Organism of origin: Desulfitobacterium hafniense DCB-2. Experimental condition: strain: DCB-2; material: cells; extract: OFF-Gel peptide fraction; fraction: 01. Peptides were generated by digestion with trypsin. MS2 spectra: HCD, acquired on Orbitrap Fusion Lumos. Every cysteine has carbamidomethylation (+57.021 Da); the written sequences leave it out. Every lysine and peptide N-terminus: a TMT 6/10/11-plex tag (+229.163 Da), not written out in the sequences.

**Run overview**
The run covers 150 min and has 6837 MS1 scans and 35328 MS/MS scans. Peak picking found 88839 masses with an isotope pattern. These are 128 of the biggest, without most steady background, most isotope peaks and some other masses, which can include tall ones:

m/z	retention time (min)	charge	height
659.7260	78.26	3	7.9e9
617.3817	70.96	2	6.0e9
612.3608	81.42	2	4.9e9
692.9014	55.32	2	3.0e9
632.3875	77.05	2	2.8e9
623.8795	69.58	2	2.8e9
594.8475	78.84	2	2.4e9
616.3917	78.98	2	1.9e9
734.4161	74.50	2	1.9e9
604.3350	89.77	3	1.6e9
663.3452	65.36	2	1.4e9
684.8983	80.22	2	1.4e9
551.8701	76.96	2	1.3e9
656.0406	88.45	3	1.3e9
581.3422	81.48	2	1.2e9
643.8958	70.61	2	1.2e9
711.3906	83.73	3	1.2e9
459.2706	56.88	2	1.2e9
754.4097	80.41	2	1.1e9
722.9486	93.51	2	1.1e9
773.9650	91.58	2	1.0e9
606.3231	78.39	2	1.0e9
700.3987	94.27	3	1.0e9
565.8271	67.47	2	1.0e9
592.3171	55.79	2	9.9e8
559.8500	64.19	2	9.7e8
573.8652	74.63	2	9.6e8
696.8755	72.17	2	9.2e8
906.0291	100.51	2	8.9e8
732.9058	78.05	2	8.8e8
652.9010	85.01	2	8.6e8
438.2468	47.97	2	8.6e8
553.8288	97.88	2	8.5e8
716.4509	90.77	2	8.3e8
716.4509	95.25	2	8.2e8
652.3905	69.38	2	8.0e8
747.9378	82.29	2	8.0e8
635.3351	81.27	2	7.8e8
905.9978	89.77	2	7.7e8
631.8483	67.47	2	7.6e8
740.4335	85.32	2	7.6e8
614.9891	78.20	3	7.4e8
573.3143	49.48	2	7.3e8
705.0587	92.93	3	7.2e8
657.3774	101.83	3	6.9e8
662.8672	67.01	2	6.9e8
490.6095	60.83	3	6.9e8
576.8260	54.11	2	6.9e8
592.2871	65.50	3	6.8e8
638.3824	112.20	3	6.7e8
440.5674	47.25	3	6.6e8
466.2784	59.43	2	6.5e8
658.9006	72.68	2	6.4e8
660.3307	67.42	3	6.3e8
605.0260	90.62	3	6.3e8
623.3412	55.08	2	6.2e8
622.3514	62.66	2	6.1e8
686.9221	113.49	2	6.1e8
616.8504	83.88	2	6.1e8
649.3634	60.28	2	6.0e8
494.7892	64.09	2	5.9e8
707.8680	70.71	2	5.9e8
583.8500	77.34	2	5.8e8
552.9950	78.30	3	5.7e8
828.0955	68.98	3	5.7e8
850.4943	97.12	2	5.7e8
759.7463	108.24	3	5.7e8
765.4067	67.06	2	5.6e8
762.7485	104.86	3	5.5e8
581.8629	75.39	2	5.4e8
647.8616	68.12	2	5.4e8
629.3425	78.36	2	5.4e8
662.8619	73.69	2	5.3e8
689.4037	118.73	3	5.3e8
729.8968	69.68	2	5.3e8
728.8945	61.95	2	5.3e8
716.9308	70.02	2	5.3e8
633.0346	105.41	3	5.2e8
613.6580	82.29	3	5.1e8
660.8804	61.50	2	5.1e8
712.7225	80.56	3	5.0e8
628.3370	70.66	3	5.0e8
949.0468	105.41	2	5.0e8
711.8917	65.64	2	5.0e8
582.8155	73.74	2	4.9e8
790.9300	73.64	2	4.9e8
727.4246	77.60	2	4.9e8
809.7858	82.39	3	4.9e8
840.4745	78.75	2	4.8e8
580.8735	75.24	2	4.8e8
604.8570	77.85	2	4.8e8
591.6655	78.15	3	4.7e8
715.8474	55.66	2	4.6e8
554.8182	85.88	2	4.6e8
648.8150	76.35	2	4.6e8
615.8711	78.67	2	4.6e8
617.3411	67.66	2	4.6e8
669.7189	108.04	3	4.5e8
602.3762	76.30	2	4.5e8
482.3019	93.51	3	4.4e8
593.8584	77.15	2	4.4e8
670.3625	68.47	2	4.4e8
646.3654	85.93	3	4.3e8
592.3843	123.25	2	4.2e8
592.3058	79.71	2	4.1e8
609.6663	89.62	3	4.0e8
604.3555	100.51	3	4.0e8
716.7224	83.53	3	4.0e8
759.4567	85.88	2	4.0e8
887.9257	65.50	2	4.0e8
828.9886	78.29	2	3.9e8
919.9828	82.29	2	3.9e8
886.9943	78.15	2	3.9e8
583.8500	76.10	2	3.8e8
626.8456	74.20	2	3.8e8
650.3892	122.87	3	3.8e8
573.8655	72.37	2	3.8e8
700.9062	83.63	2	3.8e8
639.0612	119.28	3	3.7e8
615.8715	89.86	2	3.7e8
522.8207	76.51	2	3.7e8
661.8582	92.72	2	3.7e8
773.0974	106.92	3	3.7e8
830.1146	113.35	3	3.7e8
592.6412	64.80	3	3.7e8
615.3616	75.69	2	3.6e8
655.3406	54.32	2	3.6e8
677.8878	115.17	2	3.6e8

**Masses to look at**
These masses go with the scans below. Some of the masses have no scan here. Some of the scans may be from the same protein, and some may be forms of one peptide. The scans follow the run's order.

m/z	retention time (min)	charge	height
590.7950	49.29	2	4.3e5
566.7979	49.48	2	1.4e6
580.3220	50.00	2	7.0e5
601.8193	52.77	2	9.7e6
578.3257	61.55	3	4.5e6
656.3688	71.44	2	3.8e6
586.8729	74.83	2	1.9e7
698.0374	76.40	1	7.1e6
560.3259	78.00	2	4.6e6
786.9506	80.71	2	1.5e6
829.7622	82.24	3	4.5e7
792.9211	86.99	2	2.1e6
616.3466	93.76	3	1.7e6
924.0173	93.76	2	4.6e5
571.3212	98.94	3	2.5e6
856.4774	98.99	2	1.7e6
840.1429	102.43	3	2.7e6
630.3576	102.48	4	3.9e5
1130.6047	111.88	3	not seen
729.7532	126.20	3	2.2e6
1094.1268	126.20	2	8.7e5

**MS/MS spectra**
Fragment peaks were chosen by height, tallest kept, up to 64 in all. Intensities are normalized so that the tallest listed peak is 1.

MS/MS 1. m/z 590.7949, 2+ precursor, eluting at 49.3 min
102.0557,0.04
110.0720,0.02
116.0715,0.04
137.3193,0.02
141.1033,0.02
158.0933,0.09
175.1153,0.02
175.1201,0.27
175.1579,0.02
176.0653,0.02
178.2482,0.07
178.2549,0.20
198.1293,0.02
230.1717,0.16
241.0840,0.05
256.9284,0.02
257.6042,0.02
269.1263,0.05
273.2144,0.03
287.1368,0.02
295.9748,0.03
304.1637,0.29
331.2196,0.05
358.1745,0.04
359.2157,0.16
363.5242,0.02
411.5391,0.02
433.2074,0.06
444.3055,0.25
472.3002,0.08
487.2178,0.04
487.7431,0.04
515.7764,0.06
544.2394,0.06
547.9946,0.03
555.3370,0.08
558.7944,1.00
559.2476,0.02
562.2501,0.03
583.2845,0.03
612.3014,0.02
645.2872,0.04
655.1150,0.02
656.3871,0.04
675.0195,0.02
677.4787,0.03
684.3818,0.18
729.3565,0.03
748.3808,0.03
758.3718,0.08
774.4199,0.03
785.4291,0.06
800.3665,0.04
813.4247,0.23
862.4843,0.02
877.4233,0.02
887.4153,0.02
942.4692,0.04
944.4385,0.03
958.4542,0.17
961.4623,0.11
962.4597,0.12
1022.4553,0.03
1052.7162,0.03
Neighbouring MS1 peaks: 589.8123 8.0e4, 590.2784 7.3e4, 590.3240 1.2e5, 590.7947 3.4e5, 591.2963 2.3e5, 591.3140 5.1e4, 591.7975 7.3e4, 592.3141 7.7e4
What each peak is: 175.1201: y1, 304.1637: y2, 433.2074: y3, 562.2501: y4, 359.2157: b1, 472.3002: b2, 748.3808: b4, 877.4233: b5, 158.0933: y1-NH3, 287.1368: y2-NH3, 544.2394: y4-H2O, 645.2872: y5-CH4SO, 758.3718: y6-CH4SO, 555.3370: b3-CH4SO, 684.3818: b4-CH4SO, 813.4247: b5-CH4SO, 942.4692: b6-CH4SO, 331.2196: a1, 444.3055: a2, 558.7944: precursor-CH4SO++, 102.0557: imm(E), 230.1717: cleaved tag
What it could be:
  EIM(+15.99)EEER, probability 0.99
Source protein: DNA polymerase III subunit alpha (Dhaf_2410, B8FTK4)

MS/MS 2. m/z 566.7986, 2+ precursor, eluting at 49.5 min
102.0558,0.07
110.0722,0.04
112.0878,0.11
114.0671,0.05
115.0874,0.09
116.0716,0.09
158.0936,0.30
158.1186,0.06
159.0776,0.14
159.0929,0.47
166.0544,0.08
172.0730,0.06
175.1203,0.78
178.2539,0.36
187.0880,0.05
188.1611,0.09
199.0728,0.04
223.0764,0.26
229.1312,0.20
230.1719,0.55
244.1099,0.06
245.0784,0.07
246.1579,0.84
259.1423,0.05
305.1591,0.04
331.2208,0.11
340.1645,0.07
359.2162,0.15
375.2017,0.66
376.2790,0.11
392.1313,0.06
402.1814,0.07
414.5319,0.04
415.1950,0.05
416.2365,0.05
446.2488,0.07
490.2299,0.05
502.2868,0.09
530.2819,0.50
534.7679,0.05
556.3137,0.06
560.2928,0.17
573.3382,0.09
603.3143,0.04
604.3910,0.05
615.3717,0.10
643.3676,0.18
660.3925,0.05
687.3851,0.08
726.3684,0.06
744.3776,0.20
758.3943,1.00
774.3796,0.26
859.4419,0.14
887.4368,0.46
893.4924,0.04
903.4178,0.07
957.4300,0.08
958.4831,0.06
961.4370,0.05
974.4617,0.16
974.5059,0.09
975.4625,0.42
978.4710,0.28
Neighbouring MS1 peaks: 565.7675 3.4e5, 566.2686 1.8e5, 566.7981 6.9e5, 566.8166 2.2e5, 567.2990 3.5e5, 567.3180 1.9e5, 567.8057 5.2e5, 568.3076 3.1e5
What each peak is: 175.1203: y1, 246.1579: y2, 375.2017: y3, 490.2299: y4, 603.3143: y5, 774.3796: y7, 359.2162: b1, 416.2365: b2, 530.2819: b3, 643.3676: b4, 758.3943: b5, 887.4368: b6, 958.4831: b7, 158.0936: y1-NH3, 229.1312: y2-NH3, 331.2208: a1, 502.2868: a3, 615.3717: a4, 859.4419: a6, 172.0730: internal GN, 245.0784: internal DE, 102.0558: imm(E), 112.0878: imm(R-NH3), 230.1719: cleaved tag
What it could be:
  EGNLDEAR, probability 0.99
Source protein: Cobalamin biosynthesis protein CobD (cobD, B8G243)

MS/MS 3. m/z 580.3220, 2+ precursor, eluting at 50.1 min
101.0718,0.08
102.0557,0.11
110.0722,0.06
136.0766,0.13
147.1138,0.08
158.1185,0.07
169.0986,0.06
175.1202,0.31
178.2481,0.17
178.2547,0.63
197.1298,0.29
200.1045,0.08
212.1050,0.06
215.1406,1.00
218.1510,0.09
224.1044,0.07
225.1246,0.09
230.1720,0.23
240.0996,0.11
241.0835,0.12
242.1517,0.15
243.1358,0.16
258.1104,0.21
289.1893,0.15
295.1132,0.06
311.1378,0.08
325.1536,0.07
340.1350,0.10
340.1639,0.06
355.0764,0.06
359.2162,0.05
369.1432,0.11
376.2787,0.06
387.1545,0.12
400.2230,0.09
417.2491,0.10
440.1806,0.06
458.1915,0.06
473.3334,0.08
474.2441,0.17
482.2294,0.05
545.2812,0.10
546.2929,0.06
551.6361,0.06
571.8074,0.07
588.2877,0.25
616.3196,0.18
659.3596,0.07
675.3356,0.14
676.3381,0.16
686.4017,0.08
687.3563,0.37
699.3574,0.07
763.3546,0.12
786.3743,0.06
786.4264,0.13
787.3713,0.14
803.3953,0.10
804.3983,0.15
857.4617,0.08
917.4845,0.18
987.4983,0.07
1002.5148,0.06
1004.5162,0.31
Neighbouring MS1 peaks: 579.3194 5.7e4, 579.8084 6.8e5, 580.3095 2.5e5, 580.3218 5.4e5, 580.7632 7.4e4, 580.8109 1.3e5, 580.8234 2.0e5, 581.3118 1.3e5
What each peak is: 175.1202: y1, 686.4017: y6, 359.2162: b1, 474.2441: b2, 588.2877: b3, 687.3563: b4, 786.4264: b5, 857.4617: b6, 659.3596: a4, 571.8074: precursor-NH3++, 101.0718: imm(Q), 102.0557: imm(E), 230.1720: cleaved tag
What it could be:
  EDNVVAQR, probability 0.99
Source protein: L-lactate permease (Dhaf_3408, B8FPJ4)

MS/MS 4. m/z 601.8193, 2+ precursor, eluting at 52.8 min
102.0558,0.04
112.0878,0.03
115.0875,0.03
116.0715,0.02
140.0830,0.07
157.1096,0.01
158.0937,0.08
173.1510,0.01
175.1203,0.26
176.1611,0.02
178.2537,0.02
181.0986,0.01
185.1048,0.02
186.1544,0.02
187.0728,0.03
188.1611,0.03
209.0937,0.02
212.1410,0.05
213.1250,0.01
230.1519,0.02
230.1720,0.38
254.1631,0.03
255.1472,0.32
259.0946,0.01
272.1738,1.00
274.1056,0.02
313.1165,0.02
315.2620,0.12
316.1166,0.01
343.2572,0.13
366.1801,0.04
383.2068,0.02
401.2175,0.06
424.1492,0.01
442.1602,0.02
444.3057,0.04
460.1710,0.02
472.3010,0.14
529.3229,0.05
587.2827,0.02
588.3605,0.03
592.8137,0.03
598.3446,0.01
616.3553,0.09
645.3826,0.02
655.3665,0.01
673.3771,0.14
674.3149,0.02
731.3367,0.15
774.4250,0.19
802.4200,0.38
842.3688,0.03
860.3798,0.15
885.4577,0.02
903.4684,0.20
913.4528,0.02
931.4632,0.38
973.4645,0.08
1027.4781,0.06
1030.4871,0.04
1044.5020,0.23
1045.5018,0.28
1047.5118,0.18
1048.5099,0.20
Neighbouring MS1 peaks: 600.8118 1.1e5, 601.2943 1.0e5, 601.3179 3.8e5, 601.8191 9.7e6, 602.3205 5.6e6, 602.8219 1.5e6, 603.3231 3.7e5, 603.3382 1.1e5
What each peak is: 175.1203: y1, 272.1738: y2, 401.2175: y3, 587.2827: y5, 674.3149: y6, 731.3367: y7, 860.3798: y8, 343.2572: b1, 472.3010: b2, 529.3229: b3, 616.3553: b4, 673.3771: b5, 802.4200: b6, 931.4632: b7, 157.1096: y1-H2O, 158.0937: y1-NH3, 254.1631: y2-H2O, 255.1472: y2-NH3, 383.2068: y3-H2O, 842.3688: y8-H2O, 598.3446: b4-H2O, 655.3665: b5-H2O, 913.4528: b7-H2O, 315.2620: a1, 444.3057: a2, 588.3605: a4, 645.3826: a5, 774.4250: a6, 903.4684: a7, 592.8137: precursor-H2O++, 187.0728: internal EG, 259.0946: internal EE, 274.1056: internal EGS, 316.1166: internal GEE, 102.0558: imm(E), 112.0878: imm(R-NH3), 230.1720: cleaved tag
What it could be:
  IEGSGEEPR, probability 0.99
Source protein: tRNA threonylcarbamoyladenosine biosynthesis protein TsaE (Dhaf_1390, B8G2C8)

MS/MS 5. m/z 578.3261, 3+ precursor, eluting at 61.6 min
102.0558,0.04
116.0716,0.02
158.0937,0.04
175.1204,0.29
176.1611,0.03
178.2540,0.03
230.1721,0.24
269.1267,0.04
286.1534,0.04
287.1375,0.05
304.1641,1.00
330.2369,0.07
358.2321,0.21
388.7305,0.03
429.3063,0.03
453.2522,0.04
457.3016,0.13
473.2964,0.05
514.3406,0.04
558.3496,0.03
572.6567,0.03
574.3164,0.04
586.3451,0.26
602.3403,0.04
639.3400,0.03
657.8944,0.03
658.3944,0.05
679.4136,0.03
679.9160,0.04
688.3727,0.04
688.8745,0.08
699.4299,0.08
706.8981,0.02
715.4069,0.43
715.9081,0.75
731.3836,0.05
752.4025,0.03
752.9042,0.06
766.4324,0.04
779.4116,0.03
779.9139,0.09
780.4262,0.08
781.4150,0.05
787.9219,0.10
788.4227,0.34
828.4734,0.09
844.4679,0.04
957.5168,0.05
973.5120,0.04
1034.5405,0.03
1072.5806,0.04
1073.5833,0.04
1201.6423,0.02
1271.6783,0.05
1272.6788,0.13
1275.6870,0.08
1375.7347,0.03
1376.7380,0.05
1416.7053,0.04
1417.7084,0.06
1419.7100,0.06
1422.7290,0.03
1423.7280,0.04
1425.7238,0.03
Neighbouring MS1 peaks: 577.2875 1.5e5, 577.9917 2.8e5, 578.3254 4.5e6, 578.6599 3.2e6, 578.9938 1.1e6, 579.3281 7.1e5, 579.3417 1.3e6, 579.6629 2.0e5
What each peak is: 175.1204: y1, 304.1641: y2, 388.7305: y4++, 453.2522: y5++, 1034.5405: y6, 574.3164: y7++, 1375.7347: y9, 688.3727: y9++, 358.2321: b1, 457.3016: b2, 586.3451: b3, 699.4299: b4, 828.4734: b5, 957.5168: b6, 657.8944: b7++, 715.4069: b8++, 158.0937: y1-NH3, 286.1534: y2-H2O, 287.1375: y2-NH3, 706.8981: b8-NH3++, 330.2369: a1, 429.3063: a2, 558.3496: a3, 473.2964: internal KD, 602.3403: internal EKD, 731.3836: internal EEKD, 102.0558: imm(E), 230.1721: cleaved tag, 715.9081: b8++ iso1, 1376.7380: y9 iso1
What it could be:
  QVEIEEKDER, probability 0.99
Source protein: Uncharacterized protein (DSY0156, Q251U7)

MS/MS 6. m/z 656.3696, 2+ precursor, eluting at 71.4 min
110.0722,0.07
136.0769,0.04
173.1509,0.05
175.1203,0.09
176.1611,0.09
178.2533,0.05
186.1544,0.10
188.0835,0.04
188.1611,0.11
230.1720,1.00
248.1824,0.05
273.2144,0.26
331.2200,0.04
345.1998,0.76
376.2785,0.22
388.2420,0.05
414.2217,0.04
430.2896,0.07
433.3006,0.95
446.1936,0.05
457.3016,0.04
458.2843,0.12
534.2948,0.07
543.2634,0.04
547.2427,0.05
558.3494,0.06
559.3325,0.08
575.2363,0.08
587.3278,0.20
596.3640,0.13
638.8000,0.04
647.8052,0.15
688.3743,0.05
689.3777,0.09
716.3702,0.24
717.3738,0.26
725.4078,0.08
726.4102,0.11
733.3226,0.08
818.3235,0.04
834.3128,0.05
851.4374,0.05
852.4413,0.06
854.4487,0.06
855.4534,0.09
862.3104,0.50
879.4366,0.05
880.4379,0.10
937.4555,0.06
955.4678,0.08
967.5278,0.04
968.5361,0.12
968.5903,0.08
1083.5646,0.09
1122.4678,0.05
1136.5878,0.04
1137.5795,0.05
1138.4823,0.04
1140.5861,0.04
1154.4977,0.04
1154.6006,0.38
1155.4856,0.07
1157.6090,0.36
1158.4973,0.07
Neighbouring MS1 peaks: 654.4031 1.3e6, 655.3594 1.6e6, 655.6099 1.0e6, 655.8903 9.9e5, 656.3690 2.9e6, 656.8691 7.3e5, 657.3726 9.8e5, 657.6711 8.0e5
What each peak is: 376.2785: y1, 433.3006: y2, 596.3640: y3, 725.4078: y4, 854.4487: y5, 967.5278: y6, 345.1998: b1, 458.2843: b2, 587.3278: b3, 716.3702: b4, 879.4366: b5, 430.2896: a2, 559.3325: a3, 688.3743: a4, 851.4374: a5, 136.0769: imm(Y), 230.1720: cleaved tag
What it could be:
  DLEEYGK, probability 0.99
Source protein: pPIWI-RE three-gene island domain-containing protein (Dhaf_0646, B8FVS5)

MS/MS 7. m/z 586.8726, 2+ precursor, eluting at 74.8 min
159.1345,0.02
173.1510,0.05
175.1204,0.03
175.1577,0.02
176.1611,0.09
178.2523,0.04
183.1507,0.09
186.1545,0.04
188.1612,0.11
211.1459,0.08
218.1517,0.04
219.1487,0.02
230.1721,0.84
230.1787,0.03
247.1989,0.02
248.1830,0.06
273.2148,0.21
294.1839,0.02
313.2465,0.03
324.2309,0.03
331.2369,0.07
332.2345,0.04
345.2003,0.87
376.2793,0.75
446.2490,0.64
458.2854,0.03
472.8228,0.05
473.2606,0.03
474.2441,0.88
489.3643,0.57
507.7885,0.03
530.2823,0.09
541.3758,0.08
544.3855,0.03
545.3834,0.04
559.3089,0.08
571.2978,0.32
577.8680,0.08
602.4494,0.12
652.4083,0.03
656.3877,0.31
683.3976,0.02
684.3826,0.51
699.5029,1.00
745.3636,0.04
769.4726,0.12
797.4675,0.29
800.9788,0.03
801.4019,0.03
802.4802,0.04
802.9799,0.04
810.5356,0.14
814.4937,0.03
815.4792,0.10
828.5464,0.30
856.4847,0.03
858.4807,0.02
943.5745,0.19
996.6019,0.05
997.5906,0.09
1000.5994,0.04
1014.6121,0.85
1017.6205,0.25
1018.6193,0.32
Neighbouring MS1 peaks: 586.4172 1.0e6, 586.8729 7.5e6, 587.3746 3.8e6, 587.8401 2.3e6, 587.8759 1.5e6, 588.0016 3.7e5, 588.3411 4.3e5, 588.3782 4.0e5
What each peak is: none
What it could be: not identified

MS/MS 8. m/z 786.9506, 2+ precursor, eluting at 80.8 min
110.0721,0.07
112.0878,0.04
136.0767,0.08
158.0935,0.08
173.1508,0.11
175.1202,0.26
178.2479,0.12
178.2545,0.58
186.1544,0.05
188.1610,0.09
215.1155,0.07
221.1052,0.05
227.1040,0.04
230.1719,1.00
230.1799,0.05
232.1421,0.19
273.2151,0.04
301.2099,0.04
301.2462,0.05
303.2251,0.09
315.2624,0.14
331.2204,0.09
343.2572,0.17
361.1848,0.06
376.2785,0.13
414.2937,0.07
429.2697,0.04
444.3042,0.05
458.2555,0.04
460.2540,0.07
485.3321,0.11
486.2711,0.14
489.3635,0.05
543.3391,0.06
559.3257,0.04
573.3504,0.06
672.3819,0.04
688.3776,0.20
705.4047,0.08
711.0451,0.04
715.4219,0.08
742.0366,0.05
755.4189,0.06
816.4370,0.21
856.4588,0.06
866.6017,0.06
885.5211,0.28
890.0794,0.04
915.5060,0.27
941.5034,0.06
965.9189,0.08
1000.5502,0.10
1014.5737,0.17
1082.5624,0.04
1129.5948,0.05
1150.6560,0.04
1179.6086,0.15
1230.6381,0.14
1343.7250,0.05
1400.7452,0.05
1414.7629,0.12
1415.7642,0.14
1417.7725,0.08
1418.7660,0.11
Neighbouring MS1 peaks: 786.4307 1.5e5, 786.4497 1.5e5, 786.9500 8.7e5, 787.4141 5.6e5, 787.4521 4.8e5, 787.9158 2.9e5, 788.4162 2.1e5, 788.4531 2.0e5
What each peak is: 175.1202: y1, 232.1421: y2, 361.1848: y3, 460.2540: y4, 559.3257: y5, 885.5211: y8, 1000.5502: y9, 1129.5948: y10, 1230.6381: y11, 343.2572: b1, 444.3042: b2, 573.3504: b3, 688.3776: b4, 816.4370: b5, 915.5060: b6, 1014.5737: b7, 158.0935: y1-NH3, 215.1155: y2-NH3, 315.2624: a1, 112.0878: imm(R-NH3), 230.1719: cleaved tag
What it could be:
  LTEDQVVVVEGR, probability 0.99
Source protein: DNA polymerase III subunit alpha (Dhaf_2410, B8FTK4)

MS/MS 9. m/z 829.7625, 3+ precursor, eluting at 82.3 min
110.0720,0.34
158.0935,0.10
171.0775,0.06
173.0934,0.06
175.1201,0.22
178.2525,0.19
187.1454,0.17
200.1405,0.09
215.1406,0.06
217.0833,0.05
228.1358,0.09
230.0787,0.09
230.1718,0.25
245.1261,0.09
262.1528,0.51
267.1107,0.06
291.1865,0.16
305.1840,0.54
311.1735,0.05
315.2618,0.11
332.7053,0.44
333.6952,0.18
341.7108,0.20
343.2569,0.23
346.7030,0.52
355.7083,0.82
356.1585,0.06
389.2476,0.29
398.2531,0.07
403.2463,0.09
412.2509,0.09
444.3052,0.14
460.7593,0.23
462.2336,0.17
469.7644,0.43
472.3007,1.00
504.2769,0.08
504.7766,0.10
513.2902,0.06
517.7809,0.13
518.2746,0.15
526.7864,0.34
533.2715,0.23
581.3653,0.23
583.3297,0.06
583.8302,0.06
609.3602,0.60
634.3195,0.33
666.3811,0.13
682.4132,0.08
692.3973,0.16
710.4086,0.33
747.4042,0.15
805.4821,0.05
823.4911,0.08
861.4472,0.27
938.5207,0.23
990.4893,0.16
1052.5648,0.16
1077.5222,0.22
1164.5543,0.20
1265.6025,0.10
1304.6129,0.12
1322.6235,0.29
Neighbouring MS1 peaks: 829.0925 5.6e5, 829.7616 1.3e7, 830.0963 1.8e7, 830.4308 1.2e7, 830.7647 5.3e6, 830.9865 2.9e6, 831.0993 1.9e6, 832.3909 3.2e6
What each peak is: none
What it could be: none found

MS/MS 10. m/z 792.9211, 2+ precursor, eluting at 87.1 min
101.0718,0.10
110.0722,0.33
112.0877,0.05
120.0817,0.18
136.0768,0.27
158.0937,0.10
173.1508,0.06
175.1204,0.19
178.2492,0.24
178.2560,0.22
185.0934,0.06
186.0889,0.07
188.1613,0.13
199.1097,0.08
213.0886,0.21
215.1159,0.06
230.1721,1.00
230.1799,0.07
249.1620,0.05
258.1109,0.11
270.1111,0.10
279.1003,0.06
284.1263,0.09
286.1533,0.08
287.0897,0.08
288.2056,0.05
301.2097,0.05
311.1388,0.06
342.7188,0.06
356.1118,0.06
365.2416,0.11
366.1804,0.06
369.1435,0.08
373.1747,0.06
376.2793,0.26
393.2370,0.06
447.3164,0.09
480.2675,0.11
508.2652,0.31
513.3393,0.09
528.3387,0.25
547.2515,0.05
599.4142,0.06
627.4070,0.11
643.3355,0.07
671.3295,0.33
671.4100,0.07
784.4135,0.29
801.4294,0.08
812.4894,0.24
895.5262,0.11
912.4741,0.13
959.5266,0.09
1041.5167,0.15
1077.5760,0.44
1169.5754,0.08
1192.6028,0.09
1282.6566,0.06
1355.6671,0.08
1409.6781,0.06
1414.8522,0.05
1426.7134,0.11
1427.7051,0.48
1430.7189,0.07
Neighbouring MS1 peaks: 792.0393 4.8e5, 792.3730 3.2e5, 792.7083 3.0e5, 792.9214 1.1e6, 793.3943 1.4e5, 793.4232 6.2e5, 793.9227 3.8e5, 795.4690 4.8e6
What each peak is: 175.1204: y1, 801.4294: y7, 1077.5760: y9, 1192.6028: y10, 393.2370: b1, 508.2652: b2, 671.3295: b3, 784.4135: b4, 912.4741: b5, 1041.5167: b6, 1169.5754: b7, 1282.6566: b8, 158.0937: y1-NH3, 215.1159: y2-NH3, 286.1533: y3-NH3, 365.2416: a1, 480.2675: a2, 643.3355: a3, 101.0718: imm(Q), 112.0877: imm(R-NH3), 136.0768: imm(Y), 230.1721: cleaved tag
What it could be:
  YDYIQEQLAGR, probability 0.99
Source protein: Peptidase C45 acyl-coenzyme A:6-aminopenicillanic acid acyl-transferase (Dhaf_3984, B8FSY1)

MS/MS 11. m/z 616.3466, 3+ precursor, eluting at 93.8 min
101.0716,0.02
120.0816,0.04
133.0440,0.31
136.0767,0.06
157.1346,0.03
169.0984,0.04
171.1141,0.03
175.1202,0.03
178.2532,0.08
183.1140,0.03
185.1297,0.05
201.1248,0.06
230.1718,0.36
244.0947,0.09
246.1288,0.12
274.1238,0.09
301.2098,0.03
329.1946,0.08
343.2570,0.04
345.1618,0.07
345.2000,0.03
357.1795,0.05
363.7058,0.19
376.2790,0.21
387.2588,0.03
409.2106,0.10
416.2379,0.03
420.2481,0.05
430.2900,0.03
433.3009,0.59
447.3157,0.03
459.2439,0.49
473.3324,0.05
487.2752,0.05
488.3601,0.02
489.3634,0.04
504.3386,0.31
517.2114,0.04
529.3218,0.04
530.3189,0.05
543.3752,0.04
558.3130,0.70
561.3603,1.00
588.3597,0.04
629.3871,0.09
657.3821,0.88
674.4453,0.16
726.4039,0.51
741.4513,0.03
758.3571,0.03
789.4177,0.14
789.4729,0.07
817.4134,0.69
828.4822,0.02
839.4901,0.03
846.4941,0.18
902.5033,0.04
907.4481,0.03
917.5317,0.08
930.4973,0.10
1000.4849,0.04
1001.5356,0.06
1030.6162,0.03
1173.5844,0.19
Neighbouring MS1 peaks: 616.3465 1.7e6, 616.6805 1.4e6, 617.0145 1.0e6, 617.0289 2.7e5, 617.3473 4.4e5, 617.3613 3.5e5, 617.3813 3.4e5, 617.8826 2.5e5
What each peak is: 376.2790: y1, 433.3009: y2, 504.3386: y3, 561.3603: y4, 674.4453: y5, 789.4729: y6, 846.4941: y7, 917.5317: y8, 1030.6162: y9, 459.2439: b3, 558.3130: b4, 657.3821: b5, 817.4134: b6, 930.4973: b7, 1001.5356: b8, 1173.5844: b10, 828.4822: y7-H2O, 530.3189: a4, 629.3871: a5, 789.4177: a6, 902.5033: a7, 157.1346: internal LA-CO, 171.1141: internal LG, 185.1297: internal LA, 244.0947: internal AGD, 246.1288: internal CL-CO, 274.1238: internal CL, 345.1618: internal CLA, 357.1795: internal LAGD, 133.0440: imm(C(cam)), 230.1718: cleaved tag
What it could be:
  GGDVVCLAGDLGAGK, probability 0.99
Source protein: tRNA threonylcarbamoyladenosine biosynthesis protein TsaE (Dhaf_1390, B8G2C8)

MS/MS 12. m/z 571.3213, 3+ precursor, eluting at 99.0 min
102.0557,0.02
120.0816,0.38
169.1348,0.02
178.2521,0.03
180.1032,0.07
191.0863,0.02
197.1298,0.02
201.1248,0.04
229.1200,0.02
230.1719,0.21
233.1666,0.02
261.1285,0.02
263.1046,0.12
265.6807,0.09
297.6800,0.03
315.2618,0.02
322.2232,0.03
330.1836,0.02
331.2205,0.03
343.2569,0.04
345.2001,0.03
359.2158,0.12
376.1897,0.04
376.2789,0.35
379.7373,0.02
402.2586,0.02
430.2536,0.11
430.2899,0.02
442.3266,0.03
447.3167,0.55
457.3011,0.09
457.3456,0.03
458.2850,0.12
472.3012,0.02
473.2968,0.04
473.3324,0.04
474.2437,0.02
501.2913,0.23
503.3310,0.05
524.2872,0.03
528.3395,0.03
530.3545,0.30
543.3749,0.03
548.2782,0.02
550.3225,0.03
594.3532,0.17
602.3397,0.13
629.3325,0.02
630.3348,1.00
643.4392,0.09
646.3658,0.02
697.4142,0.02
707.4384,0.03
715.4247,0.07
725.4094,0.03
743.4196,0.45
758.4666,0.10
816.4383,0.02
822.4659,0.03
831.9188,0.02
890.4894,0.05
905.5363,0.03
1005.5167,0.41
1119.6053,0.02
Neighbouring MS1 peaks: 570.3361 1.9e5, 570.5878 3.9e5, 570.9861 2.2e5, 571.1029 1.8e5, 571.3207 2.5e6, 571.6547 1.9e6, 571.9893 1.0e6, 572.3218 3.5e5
What each peak is: 376.2789: y1, 447.3167: y2, 594.3532: y3, 297.6800: y3++, 707.4384: y4, 822.4659: y5, 359.2158: b1, 430.2536: b2, 501.2913: b3, 630.3348: b4, 743.4196: b5, 890.4894: b6, 1005.5167: b7, 430.2899: y2-NH3, 530.3545: y3-CH4SO, 265.6807: y3-CH4SO++, 643.4392: y4-CH4SO, 758.4666: y5-CH4SO, 905.5363: y6-CH4SO, 725.4094: b5-H2O, 331.2205: a1, 402.2586: a2, 473.2968: a3, 602.3397: a4, 715.4247: a5, 201.1248: internal DL-CO, 229.1200: internal DL, 261.1285: internal LM(+15.99), 263.1046: internal FD, 376.1897: internal IFD, 102.0557: imm(E), 120.0816: imm(F), 230.1719: cleaved tag
What it could be:
  EAAEIFDLM(+15.99)AK, probability 0.99
Source protein: DNA polymerase III subunit alpha (Dhaf_2410, B8FTK4)

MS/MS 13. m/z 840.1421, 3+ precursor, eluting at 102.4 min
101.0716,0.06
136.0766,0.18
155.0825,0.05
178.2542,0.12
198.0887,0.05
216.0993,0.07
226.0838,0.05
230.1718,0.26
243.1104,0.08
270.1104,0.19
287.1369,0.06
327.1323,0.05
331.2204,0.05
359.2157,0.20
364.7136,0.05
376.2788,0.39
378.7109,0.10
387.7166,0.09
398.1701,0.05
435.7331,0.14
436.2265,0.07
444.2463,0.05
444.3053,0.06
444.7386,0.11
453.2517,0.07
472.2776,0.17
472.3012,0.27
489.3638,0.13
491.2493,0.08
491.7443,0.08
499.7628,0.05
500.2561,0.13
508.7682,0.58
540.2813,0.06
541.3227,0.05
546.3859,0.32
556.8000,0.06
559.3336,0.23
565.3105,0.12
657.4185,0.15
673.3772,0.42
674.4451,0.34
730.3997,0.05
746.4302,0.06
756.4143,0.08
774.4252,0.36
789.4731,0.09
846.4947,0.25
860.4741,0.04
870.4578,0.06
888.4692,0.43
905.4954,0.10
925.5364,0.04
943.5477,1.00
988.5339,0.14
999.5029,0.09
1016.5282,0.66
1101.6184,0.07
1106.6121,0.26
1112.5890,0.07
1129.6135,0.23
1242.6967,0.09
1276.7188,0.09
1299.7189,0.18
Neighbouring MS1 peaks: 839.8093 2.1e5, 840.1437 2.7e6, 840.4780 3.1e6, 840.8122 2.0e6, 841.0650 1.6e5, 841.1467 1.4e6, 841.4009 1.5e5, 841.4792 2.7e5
What each peak is: 376.2788: y1, 489.3638: y2, 546.3859: y3, 674.4451: y4, 789.4731: y5, 846.4947: y6, 943.5477: y7, 472.2776: y7++, 1106.6121: y8, 1276.7188: y10, 359.2157: b1, 472.3012: b2, 559.3336: b3, 673.3772: b4, 774.4252: b5, 888.4692: b6, 1016.5282: b7, 1129.6135: b8, 1242.6967: b9, 1299.7189: b10, 657.4185: y4-NH3, 925.5364: y7-H2O, 541.3227: b3-H2O, 756.4143: b5-H2O, 870.4578: b6-H2O, 999.5029: b7-NH3, 1112.5890: b8-NH3, 331.2204: a1, 444.3053: a2, 746.4302: a5, 860.4741: a6, 988.5339: a7, 1101.6184: a8, 155.0825: internal PG, 198.0887: internal NT-H2O, 216.0993: internal NT, 243.1104: internal NQ, 270.1104: internal PGD, 398.1701: internal PGDQ, 101.0716: imm(Q), 136.0766: imm(Y), 230.1718: cleaved tag
What it could be:
  EISNTNQLLGIYPGDQGLK, probability 0.99
Source protein: Serine-type D-Ala-D-Ala carboxypeptidase (Dhaf_2716, B8FWD0)

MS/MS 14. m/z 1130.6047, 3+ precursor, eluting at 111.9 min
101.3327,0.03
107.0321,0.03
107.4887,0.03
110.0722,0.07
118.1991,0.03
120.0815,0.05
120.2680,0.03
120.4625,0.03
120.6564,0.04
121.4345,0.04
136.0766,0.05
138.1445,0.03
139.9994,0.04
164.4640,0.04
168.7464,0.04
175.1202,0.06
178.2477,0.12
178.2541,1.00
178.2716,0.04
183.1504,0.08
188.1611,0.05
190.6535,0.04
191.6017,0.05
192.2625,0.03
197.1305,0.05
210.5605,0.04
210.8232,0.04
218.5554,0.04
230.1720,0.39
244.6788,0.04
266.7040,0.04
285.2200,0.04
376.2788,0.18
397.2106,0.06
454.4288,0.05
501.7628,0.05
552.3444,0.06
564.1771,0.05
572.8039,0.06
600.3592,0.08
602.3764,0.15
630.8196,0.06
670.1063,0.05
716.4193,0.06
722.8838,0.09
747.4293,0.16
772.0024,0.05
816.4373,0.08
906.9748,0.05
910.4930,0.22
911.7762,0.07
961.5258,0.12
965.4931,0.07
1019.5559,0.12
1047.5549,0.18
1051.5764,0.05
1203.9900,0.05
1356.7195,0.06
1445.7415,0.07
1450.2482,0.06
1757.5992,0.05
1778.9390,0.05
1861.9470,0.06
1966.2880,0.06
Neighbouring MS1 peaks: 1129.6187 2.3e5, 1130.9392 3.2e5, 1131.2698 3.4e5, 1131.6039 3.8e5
What each peak is: 376.2788: y1, 602.3764: y3, 716.4193: y4, 961.5258: y7, 600.3592: b3, 747.4293: b4, 910.4930: b5, 1047.5549: b6, 572.8039: b7++, 1019.5559: a6, 397.2106: internal PLAD, 110.0722: imm(H), 120.0815: imm(F), 136.0766: imm(Y), 230.1720: cleaved tag
What it could be:
  IEQFYHPLADPETGELIFVSGTNPEK, probability 0.90
Source protein: pPIWI-RE three-gene island domain-containing protein (Dhaf_0646, B8FVS5)

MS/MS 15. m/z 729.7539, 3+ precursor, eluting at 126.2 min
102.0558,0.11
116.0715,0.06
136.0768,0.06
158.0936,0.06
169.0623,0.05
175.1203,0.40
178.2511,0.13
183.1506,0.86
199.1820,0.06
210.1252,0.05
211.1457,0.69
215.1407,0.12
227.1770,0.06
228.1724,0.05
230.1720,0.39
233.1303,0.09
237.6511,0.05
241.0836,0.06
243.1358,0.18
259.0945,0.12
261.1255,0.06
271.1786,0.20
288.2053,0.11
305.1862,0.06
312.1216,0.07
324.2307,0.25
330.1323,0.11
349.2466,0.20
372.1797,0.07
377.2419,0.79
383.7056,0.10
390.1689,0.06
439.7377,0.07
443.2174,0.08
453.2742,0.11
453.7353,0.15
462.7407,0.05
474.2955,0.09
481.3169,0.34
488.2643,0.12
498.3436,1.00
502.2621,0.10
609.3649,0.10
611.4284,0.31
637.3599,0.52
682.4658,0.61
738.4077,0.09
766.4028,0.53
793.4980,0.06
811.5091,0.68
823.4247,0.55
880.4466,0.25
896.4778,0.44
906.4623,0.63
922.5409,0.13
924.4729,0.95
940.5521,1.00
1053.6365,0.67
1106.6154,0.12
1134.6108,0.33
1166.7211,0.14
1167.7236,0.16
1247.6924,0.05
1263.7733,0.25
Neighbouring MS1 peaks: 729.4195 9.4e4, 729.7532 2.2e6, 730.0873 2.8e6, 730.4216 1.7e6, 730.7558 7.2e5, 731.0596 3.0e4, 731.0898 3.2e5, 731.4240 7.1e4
What each peak is: 175.1203: y1, 288.2053: y2, 498.3436: y4, 611.4284: y5, 682.4658: y6, 811.5091: y7, 940.5521: y8, 1053.6365: y9, 1166.7211: y10, 1263.7733: y11, 377.2419: b1, 474.2955: b2, 637.3599: b3, 766.4028: b4, 823.4247: b5, 924.4729: b6, 1134.6108: b8, 1247.6924: b9, 158.0936: y1-NH3, 271.1786: y2-NH3, 481.3169: y4-NH3, 793.4980: y7-H2O, 922.5409: y8-H2O, 906.4623: b6-H2O, 349.2466: a1, 609.3649: a3, 738.4077: a4, 896.4778: a6, 1106.6154: a8, 183.1506: internal PL-CO, 199.1820: internal LL-CO, 211.1457: internal PL, 215.1407: internal LE-CO, 227.1770: internal LL, 233.1303: internal PY-CO, 241.0836: internal EE-H2O, 243.1358: internal LE, 259.0945: internal EE, 261.1255: internal PY, 312.1216: internal EEA-H2O, 324.2307: internal PLL, 330.1323: internal EEA, 372.1797: internal LEE, 390.1689: internal PYE, 443.2174: internal LEEA, 453.2742: internal PLLE, 102.0558: imm(E), 136.0768: imm(Y), 230.1720: cleaved tag, 1167.7236: y10 iso1
What it could be:
  FPYEGTPLLEEALPILR, probability 0.99
Source protein: DNA polymerase III subunit alpha (Dhaf_2410, B8FTK4)

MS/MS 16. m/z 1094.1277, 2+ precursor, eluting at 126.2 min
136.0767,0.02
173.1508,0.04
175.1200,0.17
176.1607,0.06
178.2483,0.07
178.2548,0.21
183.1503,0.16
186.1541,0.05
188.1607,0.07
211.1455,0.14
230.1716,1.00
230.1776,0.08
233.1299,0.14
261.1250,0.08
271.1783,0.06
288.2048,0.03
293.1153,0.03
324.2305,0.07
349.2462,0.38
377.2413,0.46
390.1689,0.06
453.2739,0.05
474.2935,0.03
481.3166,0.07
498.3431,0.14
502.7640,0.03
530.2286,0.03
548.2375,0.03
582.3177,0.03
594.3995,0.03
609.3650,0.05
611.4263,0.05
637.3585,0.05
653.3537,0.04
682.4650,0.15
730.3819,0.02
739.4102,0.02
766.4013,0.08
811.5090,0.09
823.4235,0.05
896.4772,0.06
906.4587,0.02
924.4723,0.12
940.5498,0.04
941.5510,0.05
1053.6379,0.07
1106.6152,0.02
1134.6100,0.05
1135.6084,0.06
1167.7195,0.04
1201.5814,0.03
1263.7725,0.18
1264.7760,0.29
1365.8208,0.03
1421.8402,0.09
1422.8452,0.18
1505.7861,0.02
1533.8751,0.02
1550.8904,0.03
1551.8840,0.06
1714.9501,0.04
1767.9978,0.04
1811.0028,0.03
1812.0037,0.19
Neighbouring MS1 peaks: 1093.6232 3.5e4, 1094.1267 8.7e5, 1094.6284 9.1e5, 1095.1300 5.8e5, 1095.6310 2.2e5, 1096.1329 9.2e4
The same neutral mass as scan 15, at another charge and at about the same time. Shared peaks include that scan's y2, y4, y5, y6, y7, y8, y9 and y11.
What each peak is: 175.1200: y1, 288.2048: y2, 498.3431: y4, 611.4263: y5, 682.4650: y6, 811.5090: y7, 940.5498: y8, 1053.6379: y9, 1263.7725: y11, 1421.8402: y13, 1550.8904: y14, 1811.0028: y16, 377.2413: b1, 474.2935: b2, 637.3585: b3, 766.4013: b4, 823.4235: b5, 924.4723: b6, 1134.6100: b8, 1505.7861: b11, 271.1783: y2-NH3, 481.3166: y4-NH3, 594.3995: y5-NH3, 1533.8751: y14-NH3, 906.4587: b6-H2O, 349.2462: a1, 609.3650: a3, 896.4772: a6, 1106.6152: a8, 183.1503: internal PL-CO, 211.1455: internal PL, 233.1299: internal PY-CO, 261.1250: internal PY, 293.1153: internal YE, 324.2305: internal PLL, 390.1689: internal PYE, 453.2739: internal PLLE, 548.2375: internal PYEGT, 582.3177: internal PLLEE, 653.3537: internal PLLEEA, 136.0767: imm(Y), 230.1716: cleaved tag, 941.5510: y8 iso1, 1135.6084: b8 iso1
What it could be:
  FPYEGTPLLEEALPILR, probability 0.99
Source protein: DNA polymerase III subunit alpha (Dhaf_2410, B8FTK4)

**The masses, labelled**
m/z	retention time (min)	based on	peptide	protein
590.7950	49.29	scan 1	EIM(+15.99)EEER	DNA polymerase III subunit alpha (B8FTK4)
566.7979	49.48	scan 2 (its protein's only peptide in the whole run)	EGNLDEAR	cobD (rests on one peptide)
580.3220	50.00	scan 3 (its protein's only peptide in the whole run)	EDNVVAQR	L-lactate permease (B8FPJ4) (rests on one peptide)
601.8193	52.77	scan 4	IEGSGEEPR	tRNA threonylcarbamoyladenosine biosynthesis protein TsaE (B8G2C8)
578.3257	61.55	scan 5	QVEIEEKDER	Uncharacterized protein (Q251U7)
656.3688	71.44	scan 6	DLEEYGK	pPIWI-RE three-gene island domain-containing protein (B8FVS5)
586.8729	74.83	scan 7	no label	-
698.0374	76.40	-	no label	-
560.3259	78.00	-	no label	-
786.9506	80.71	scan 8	LTEDQVVVVEGR	DNA polymerase III subunit alpha (B8FTK4)
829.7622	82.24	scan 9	no label	-
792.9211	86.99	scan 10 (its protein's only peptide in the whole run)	YDYIQEQLAGR	Peptidase C45 acyl-coenzyme A:6-aminopenicillanic acid acyl-transferase (B8FSY1) (rests on one peptide)
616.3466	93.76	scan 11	GGDVVCLAGDLGAGK	tRNA threonylcarbamoyladenosine biosynthesis protein TsaE (B8G2C8)
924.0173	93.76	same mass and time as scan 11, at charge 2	GGDVVCLAGDLGAGK	tRNA threonylcarbamoyladenosine biosynthesis protein TsaE (B8G2C8)
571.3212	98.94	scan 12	EAAEIFDLM(+15.99)AK	DNA polymerase III subunit alpha (B8FTK4)
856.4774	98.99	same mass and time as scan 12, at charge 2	EAAEIFDLM(+15.99)AK	DNA polymerase III subunit alpha (B8FTK4)
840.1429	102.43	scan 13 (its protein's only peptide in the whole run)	EISNTNQLLGIYPGDQGLK	Serine-type D-Ala-D-Ala carboxypeptidase (B8FWD0) (rests on one peptide)
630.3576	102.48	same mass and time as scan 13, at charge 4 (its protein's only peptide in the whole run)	EISNTNQLLGIYPGDQGLK	Serine-type D-Ala-D-Ala carboxypeptidase (B8FWD0) (rests on one peptide)
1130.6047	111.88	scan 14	IEQFYHPLADPETGELIFVSGTNPEK	pPIWI-RE three-gene island domain-containing protein (B8FVS5)
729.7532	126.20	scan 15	FPYEGTPLLEEALPILR	DNA polymerase III subunit alpha (B8FTK4)
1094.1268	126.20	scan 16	FPYEGTPLLEEALPILR	DNA polymerase III subunit alpha (B8FTK4)

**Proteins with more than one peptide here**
- Scans 1, 8, 12, 15 and 16: 4 peptides of DNA polymerase III subunit alpha (Dhaf_2410, B8FTK4). These scans cover residues 701-707, 735-745, 1030-1041 and 1121-1137 of its 1190 residues.
- Scans 4 and 11: 2 peptides of tRNA threonylcarbamoyladenosine biosynthesis protein TsaE (Dhaf_1390, B8G2C8). These scans cover residues 26-40 and 129-137 of its 167 residues.
- Scans 6 and 14: 2 peptides of pPIWI-RE three-gene island domain-containing protein (Dhaf_0646, B8FVS5). These scans cover residues 98-104 and 731-756 of its 1025 residues.